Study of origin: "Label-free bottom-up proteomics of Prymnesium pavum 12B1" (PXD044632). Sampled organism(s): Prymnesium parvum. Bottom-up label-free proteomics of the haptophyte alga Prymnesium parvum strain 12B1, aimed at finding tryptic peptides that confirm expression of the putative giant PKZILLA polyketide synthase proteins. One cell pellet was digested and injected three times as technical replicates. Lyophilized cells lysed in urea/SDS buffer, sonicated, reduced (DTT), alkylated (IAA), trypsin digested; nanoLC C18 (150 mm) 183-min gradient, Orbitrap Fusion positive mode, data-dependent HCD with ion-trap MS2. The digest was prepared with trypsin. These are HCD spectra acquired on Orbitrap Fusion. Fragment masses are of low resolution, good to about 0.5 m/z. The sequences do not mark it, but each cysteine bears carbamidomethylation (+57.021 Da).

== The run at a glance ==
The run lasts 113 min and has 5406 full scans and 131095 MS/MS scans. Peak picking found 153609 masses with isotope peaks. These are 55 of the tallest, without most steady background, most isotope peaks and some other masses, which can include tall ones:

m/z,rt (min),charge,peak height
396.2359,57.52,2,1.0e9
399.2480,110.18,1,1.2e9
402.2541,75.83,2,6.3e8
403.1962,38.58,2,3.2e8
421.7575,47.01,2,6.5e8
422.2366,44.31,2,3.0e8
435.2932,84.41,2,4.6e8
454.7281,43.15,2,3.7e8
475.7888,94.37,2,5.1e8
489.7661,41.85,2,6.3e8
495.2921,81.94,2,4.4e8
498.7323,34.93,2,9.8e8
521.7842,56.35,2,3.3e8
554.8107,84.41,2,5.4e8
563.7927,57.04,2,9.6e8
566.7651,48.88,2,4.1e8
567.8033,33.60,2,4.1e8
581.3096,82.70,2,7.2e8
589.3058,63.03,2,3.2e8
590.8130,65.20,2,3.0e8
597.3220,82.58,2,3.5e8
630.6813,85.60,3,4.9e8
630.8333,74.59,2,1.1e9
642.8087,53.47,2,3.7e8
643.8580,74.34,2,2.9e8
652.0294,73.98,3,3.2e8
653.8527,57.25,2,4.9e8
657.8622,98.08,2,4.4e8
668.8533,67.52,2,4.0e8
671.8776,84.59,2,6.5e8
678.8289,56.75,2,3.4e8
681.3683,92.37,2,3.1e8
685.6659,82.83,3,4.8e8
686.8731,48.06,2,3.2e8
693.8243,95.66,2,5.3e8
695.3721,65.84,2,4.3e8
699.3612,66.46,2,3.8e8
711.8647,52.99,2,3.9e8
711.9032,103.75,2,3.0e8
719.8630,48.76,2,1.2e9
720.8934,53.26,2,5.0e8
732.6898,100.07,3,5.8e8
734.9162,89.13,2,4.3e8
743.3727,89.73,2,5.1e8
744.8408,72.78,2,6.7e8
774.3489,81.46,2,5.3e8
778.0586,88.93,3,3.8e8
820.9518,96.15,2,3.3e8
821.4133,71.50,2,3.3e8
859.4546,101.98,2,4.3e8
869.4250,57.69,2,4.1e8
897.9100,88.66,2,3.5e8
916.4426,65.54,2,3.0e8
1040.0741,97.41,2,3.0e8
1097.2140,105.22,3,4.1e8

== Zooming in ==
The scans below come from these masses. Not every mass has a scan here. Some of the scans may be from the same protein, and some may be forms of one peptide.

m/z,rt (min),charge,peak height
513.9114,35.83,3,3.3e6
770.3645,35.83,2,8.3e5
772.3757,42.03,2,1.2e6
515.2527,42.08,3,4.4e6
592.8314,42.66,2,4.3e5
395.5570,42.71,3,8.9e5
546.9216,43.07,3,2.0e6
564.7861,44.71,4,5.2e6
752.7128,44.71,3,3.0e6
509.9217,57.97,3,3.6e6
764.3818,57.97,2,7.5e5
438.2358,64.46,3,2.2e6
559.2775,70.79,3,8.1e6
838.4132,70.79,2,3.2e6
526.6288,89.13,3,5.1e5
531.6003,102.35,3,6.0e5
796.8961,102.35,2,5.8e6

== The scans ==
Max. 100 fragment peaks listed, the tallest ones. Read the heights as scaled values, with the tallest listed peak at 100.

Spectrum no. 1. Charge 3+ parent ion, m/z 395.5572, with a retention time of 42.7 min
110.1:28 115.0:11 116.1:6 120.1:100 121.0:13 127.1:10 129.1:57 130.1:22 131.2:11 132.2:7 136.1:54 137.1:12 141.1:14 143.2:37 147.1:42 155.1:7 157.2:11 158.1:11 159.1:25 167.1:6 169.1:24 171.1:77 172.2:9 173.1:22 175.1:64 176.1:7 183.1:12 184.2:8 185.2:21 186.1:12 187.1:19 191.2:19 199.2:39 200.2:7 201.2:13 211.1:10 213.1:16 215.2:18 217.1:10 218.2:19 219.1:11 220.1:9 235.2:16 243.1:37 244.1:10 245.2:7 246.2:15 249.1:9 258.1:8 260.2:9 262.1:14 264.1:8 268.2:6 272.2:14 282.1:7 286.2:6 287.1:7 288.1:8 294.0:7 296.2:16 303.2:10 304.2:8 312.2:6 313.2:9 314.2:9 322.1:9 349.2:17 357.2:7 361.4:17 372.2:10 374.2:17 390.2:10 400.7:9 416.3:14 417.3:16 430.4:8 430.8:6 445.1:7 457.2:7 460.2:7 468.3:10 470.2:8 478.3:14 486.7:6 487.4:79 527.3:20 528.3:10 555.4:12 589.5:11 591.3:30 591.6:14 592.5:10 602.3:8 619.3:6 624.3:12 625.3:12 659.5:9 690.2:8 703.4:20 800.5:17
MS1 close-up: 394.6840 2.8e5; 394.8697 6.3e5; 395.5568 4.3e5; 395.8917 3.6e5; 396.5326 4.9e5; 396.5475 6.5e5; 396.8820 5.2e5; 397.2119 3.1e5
Proposed peptide: TGLLPTDPSKR [very strong, 99%]
Matched peaks: y1 175.1 | y2 303.2 | y3 390.2 | y4 487.4 | y5 602.3 | y6 703.4 | y7 800.5 | y7²⁺ 400.7 | y8²⁺ 457.2 | b2 159.1 | b3 272.2 | y2-NH3 286.2

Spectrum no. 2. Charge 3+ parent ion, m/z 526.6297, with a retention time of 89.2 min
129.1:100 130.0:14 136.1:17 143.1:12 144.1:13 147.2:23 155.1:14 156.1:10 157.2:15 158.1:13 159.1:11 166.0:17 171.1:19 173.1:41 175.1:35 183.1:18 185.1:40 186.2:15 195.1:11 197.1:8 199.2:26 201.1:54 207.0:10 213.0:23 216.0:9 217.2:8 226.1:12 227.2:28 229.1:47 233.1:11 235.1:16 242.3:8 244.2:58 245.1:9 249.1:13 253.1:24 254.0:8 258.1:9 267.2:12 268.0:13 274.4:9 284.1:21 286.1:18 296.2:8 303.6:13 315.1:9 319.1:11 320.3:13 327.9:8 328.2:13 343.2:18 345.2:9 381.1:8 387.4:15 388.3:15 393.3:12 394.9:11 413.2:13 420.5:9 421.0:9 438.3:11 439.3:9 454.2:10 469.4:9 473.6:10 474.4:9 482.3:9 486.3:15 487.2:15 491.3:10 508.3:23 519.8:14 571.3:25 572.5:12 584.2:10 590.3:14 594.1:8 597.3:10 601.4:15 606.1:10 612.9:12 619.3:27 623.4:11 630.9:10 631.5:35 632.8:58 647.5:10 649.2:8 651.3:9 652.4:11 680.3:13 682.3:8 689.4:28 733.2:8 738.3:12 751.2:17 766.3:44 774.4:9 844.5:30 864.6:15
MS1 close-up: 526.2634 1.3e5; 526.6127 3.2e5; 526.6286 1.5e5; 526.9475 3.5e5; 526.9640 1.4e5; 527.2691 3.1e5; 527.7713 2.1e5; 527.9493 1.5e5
Proposed peptide: LSLPEGHNVMLLVR [very strong, 99%]
Matched peaks: y1 175.1 | y3 387.4 | y5 631.5 | y7 844.5 | y8²⁺ 491.3 | y8³⁺ 327.9 | y9²⁺ 519.8 | y11²⁺ 632.8 | y12²⁺ 689.4 | y13²⁺ 733.2 | b2 201.1 | b6 597.3 | a2 173.1

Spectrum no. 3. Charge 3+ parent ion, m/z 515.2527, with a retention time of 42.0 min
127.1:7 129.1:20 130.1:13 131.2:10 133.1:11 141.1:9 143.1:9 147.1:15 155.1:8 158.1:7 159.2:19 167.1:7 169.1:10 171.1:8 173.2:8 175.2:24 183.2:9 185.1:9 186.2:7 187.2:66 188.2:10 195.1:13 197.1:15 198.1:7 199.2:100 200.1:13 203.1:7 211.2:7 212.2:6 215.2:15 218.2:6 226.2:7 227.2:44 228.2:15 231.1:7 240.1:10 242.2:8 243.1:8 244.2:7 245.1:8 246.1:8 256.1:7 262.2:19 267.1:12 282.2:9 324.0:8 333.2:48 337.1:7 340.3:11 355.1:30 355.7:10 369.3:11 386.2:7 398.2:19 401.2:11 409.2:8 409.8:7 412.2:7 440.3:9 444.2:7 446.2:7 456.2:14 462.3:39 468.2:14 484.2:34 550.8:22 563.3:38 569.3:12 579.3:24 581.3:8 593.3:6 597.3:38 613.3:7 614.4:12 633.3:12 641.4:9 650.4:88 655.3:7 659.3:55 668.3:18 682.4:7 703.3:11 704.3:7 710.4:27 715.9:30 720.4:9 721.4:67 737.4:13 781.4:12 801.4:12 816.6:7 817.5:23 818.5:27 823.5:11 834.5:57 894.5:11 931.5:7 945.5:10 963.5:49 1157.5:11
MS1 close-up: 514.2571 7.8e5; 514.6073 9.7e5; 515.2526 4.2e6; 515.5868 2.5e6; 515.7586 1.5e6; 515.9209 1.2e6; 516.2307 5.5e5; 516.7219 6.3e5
Proposed peptide: LLCGHELASTEASR [very strong, 99%]
Matched peaks: y1 175.2 | y2 262.2 | y3 333.2 | y3²⁺ 167.1 | y4 462.3 | y5 563.3 | y6 650.4 | y7 721.4 | y8 834.5 | y9 963.5 | y10²⁺ 550.8 | y11 1157.5 | y11²⁺ 579.3 | y12²⁺ 659.3 | y13²⁺ 715.9 | b2 227.2 | b5 581.3 | b6 710.4 | b6²⁺ 355.7 | b7 823.5 | b7²⁺ 412.2 | b8 894.5 | y2-NH3 245.1 | y7-H2O 703.3 | y8-H2O 816.6 | y9-H2O 945.5 | b3-H2O 369.3 | b11-H2O²⁺ 597.3 | a2 199.2 | a6 682.4 | y5²⁺ or b5-H2O²⁺ 282.2

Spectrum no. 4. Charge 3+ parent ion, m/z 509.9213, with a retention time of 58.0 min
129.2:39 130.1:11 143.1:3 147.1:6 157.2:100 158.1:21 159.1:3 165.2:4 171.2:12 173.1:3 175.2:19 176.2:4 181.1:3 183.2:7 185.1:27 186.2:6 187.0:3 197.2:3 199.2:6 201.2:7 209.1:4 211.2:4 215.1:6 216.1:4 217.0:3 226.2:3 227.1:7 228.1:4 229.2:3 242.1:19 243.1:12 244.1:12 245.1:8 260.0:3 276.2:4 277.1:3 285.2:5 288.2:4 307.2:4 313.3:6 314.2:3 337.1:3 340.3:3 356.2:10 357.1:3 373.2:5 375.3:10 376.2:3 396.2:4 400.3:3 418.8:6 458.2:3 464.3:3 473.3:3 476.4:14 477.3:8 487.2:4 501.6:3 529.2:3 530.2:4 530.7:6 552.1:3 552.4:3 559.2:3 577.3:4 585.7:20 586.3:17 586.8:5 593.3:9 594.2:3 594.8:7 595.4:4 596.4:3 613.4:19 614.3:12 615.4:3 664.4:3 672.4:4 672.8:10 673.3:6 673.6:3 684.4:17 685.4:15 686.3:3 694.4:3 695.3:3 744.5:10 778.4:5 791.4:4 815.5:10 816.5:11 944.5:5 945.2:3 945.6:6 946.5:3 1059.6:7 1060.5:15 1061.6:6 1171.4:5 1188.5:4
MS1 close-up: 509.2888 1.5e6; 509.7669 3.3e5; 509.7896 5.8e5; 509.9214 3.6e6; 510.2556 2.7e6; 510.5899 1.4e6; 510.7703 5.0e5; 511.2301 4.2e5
Proposed peptide: ALGVQDEMAHTSIR [very strong, 99%]
Matched peaks: y1 175.2 | y2 288.2 | y3 375.3 | y4 476.4 | y5 613.4 | y6 684.4 | y7 815.5 | y8 944.5 | y9 1059.6 | y12²⁺ 672.4 | b2 185.1 | b3 242.1 | b4²⁺ 171.2 | b11²⁺ 577.3 | y5-H2O 595.4 | a8 816.5 | a2 or y1-H2O 157.2 | y3 isotope 376.2

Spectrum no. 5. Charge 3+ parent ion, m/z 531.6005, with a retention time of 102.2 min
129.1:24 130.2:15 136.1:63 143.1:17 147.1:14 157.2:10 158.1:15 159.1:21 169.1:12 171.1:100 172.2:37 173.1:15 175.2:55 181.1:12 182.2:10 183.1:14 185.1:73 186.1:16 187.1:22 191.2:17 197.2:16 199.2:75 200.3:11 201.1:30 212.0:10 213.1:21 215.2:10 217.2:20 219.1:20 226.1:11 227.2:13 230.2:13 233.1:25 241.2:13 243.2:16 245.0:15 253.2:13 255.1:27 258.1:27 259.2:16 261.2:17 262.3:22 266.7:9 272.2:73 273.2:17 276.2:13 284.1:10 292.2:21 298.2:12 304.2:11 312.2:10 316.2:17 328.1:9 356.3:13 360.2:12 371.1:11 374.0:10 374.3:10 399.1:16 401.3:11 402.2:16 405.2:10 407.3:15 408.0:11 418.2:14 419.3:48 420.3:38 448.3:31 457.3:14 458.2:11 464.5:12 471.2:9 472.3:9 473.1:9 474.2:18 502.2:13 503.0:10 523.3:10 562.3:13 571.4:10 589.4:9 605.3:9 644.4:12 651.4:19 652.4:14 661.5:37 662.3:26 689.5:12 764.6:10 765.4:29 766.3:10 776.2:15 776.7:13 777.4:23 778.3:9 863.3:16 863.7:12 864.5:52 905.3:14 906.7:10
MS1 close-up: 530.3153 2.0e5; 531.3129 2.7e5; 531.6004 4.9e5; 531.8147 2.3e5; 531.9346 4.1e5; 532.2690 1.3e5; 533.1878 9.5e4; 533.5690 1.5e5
Proposed peptide: VLGEAFAEDEIFPR [very strong, 99%]
Matched peaks: y1 175.2 | y2 272.2 | y3 419.3 | y9²⁺ 562.3 | b2 213.1 | y1-NH3 158.1 | y2-NH3 255.1 | y5-NH3 644.4 | a2 185.1 | y5 or b12²⁺ 661.5

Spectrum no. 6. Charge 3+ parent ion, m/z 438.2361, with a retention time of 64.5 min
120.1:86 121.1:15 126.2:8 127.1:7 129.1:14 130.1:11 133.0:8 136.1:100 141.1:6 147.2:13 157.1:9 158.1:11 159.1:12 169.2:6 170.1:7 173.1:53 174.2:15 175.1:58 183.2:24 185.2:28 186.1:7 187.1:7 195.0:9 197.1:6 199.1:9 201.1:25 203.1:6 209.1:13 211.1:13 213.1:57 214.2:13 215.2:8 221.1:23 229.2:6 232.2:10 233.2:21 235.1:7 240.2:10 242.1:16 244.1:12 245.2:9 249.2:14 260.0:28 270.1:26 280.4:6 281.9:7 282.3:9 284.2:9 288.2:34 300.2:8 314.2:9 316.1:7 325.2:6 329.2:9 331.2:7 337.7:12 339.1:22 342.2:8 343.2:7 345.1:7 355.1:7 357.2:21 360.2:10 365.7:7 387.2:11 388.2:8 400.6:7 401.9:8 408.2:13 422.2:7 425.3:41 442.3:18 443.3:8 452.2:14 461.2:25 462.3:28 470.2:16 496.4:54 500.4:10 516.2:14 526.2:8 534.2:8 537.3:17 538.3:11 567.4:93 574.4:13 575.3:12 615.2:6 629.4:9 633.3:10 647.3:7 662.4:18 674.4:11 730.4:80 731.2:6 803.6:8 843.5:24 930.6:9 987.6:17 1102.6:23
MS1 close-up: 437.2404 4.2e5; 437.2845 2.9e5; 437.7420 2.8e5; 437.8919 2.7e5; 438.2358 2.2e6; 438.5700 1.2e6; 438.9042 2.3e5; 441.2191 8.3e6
Proposed peptide: LPDGSLYAAHLR [very strong, 99%]
Matched peaks: y1 175.1 | y2 288.2 | y3 425.3 | y3²⁺ 213.1 | y4 496.4 | y5 567.4 | y5²⁺ 284.2 | y6 730.4 | y6²⁺ 365.7 | y7 843.5 | y7²⁺ 422.2 | y8 930.6 | y9 987.6 | y10 1102.6 | b2 211.1 | b5 470.2 | y1-H2O 157.1 | y1-NH3 158.1 | y3-NH3 408.2 | b5-H2O 452.2 | a2 183.2 | imm(Y) 136.1

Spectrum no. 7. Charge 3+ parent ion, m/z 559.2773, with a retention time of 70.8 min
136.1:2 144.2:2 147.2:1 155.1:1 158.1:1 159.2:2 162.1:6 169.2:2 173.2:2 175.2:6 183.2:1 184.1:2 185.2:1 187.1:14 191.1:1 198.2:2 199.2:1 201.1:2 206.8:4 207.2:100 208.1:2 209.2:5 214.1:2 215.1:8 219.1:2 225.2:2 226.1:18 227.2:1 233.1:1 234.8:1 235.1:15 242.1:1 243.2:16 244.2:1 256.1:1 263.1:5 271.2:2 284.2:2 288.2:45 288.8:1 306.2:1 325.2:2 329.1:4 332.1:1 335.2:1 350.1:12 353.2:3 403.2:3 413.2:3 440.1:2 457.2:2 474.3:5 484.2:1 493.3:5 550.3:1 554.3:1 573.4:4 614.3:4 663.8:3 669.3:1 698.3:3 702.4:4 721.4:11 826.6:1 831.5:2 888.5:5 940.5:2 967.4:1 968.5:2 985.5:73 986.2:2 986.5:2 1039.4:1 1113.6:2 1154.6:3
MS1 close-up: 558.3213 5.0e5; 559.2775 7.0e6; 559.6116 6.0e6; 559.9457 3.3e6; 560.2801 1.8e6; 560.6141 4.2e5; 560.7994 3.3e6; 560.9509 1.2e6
Proposed peptide: SFDVNKPGEEVADLR [very strong, 99%]
Matched peaks: y1 175.2 | y2 288.2 | y3 403.2 | y4 474.3 | y5 573.4 | y6 702.4 | y7 831.5 | y8 888.5 | y9 985.5 | y9²⁺ 493.3 | y11²⁺ 614.3 | y12²⁺ 663.8 | y13²⁺ 721.4 | b2 235.1 | b3 350.1 | y2-NH3 271.2 | a2 207.2

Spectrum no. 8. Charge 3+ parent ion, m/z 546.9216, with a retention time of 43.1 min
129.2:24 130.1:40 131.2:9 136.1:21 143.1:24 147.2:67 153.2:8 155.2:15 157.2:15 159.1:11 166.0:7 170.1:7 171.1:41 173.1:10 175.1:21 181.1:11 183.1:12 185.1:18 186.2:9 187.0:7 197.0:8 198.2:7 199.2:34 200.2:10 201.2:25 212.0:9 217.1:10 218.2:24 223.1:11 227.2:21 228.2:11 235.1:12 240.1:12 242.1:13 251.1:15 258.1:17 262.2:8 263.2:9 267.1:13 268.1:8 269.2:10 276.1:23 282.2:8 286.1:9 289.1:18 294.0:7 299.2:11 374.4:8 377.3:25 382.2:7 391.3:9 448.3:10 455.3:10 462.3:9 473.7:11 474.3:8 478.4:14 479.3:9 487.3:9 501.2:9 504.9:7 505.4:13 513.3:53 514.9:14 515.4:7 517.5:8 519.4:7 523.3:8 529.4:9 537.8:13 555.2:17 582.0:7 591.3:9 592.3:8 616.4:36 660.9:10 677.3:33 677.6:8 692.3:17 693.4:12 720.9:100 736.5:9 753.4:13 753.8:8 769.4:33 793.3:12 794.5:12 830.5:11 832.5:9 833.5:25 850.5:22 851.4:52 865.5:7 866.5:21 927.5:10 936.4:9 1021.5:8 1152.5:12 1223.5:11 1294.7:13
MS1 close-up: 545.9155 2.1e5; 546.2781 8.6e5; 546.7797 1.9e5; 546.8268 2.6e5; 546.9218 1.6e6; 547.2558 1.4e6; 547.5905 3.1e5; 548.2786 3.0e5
Proposed peptide: TPSDEYRDGISEAAK [very strong, 99%]
Matched peaks: y1 147.2 | y2 218.2 | y3 289.1 | y5 505.4 | y10²⁺ 555.2 | y12²⁺ 677.3 | y13²⁺ 720.9 | y14²⁺ 769.4 | y14³⁺ 513.3 | b2 199.2 | b3 286.1 | b9 1021.5 | y1-H2O 129.2 | y1-NH3 130.1 | y5-H2O 487.3 | b2-H2O 181.1 | a2 171.1 | a3 258.1 | y9²⁺ or b8-H2O²⁺ 473.7 | imm(Y) 136.1

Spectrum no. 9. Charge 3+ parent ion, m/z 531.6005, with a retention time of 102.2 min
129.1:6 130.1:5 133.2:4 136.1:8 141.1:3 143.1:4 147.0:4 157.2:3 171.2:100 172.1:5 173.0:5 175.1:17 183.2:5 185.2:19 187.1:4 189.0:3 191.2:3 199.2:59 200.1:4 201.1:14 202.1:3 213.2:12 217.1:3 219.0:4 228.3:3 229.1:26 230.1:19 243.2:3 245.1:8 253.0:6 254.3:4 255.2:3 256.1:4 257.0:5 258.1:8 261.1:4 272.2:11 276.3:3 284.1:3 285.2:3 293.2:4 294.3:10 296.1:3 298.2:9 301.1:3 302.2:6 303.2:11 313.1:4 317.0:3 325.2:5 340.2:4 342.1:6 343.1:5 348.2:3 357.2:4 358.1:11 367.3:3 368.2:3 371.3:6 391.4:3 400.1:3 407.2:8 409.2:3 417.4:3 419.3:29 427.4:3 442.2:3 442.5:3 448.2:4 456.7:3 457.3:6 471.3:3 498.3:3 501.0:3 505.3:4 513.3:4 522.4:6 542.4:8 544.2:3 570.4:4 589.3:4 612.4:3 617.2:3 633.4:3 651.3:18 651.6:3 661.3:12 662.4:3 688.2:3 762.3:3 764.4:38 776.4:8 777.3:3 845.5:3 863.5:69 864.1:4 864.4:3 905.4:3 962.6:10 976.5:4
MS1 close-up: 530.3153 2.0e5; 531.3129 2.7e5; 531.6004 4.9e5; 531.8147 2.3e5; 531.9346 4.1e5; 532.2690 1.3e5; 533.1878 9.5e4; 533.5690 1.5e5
The same precursor as scan 5 and at about the same time. Recurring here: that scan's b2, y1, y2 and y3.
Proposed peptide: VLGEAFAEDEIFPR [strong, 90%]
Matched peaks: y1 175.1 | y2 272.2 | y3 419.3 | y6 776.4 | y7 905.4 | y8 976.5 | b2 213.2 | a2 185.2 | y5 or b12²⁺ 661.3 | y6 isotope 777.3

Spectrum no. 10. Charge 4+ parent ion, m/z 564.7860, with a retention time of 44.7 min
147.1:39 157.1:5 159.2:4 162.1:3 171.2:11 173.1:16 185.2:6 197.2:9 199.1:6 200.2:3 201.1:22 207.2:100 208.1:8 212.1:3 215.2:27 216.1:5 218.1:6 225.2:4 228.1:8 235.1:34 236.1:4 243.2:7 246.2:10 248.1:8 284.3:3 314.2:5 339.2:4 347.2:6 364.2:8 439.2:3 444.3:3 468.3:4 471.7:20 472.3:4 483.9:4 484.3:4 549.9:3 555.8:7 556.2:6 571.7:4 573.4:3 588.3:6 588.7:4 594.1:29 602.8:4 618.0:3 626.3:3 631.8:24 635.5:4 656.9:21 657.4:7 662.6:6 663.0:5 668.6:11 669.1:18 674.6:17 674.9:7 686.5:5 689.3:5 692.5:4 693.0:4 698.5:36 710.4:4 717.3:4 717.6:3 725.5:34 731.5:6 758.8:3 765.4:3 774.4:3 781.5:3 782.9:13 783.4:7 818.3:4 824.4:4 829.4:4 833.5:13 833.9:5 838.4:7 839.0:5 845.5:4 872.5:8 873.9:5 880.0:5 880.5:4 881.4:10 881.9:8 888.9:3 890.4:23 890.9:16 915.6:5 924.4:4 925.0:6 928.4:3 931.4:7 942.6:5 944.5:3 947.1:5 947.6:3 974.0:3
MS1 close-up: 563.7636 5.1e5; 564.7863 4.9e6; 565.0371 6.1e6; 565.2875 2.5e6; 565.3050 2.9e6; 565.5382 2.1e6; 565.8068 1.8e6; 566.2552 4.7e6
Proposed peptide: YAEINTDHGLNRPTAGAQTVK [very strong, 99%]
Matched peaks: y1 147.1 | y2 246.2 | y3 347.2 | y9 872.5 | y13²⁺ 656.9 | y14²⁺ 725.5 | y16²⁺ 833.5 | y17²⁺ 890.4 | y17³⁺ 594.1 | y20³⁺ 698.5 | b2 235.1 | b3 364.2 | b8 944.5 | a2 207.2 | y7 or y19³⁺ 674.6 | y15²⁺ or b14-H2O²⁺ 782.9

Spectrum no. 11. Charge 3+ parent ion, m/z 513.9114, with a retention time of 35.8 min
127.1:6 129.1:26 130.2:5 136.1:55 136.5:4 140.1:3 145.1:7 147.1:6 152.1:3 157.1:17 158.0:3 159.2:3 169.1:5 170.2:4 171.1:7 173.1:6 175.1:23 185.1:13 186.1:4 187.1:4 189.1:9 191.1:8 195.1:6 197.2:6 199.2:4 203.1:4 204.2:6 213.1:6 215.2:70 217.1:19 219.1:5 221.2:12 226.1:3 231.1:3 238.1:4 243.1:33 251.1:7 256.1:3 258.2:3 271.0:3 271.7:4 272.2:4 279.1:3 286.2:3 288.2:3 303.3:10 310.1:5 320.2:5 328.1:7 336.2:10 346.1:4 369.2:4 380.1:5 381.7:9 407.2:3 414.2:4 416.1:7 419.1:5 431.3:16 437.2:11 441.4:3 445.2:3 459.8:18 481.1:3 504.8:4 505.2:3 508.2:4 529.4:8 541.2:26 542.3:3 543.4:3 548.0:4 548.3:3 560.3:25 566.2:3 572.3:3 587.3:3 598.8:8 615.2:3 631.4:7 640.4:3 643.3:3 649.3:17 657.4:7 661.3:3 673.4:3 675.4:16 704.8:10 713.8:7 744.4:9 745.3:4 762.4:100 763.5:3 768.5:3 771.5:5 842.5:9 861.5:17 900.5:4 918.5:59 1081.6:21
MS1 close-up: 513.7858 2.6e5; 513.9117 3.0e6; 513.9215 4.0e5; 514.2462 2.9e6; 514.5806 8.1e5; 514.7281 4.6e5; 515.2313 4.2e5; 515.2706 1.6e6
Proposed peptide: LETDYGVSDEQKR [very strong, 99%]
Matched peaks: y1 175.1 | y2 303.3 | y3 431.3 | y4 560.3 | y5 675.4 | y6 762.4 | y6²⁺ 381.7 | y7 861.5 | y8 918.5 | y8²⁺ 459.8 | y9 1081.6 | y9²⁺ 541.2 | y10²⁺ 598.8 | y11²⁺ 649.3 | y12²⁺ 713.8 | b2 243.1 | y1-H2O 157.1 | y2-NH3 286.2 | y5-H2O 657.4 | y6-H2O 744.4 | b6-H2O 661.3 | a2 215.2 | imm(Y) 136.1 | y6 isotope 763.5

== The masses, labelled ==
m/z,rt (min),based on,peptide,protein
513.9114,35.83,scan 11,LETDYGVSDEQKR,SAM domain-containing protein (A0AB34IPP8)
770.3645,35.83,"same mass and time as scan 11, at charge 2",LETDYGVSDEQKR,SAM domain-containing protein (A0AB34IPP8)
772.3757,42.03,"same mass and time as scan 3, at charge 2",LLCGHELASTEASR,Uncharacterized protein (A0AB34J568)
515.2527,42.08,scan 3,LLCGHELASTEASR,Uncharacterized protein (A0AB34J568)
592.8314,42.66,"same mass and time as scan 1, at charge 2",TGLLPTDPSKR,Glutathione transferase (A0AB34J249)
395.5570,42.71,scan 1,TGLLPTDPSKR,Glutathione transferase (A0AB34J249)
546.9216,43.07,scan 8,TPSDEYRDGISEAAK,Ribosome assembly factor mrt4 (A0AB34IH36)
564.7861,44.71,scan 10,YAEINTDHGLNRPTAGAQTVK,Glutathione transferase (A0AB34J249)
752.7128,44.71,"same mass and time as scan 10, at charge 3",YAEINTDHGLNRPTAGAQTVK,Glutathione transferase (A0AB34J249)
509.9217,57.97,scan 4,ALGVQDEMAHTSIR,cysteine desulfurase (A0AB34IS35)
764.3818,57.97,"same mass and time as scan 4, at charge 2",ALGVQDEMAHTSIR,cysteine desulfurase (A0AB34IS35)
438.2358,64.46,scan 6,LPDGSLYAAHLR,Plant heme peroxidase family profile domain-containing protein (A0AB34JD47)
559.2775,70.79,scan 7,SFDVNKPGEEVADLR,protein-synthesizing GTPase (A0AB34ILW7)
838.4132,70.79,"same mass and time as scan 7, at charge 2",SFDVNKPGEEVADLR,protein-synthesizing GTPase (A0AB34ILW7)
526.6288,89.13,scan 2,LSLPEGHNVMLLVR,Pirin (A0AB34JAP2)
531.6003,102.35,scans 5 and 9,VLGEAFAEDEIFPR,Uncharacterized protein (A0AB34J568)
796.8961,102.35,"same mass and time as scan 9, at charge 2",VLGEAFAEDEIFPR,Uncharacterized protein (A0AB34J568)

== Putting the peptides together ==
- Scans 1 and 10: 2 peptides of Glutathione transferase (AB1Y20_006042, A0AB34J249). These scans cover residues 38-58 and 152-162 of its 315 residues.
- Scans 3, 5 and 9: 2 peptides of Uncharacterized protein (AB1Y20_004969, A0AB34J568). These scans cover residues 174-187 and 336-349 of its 665 residues.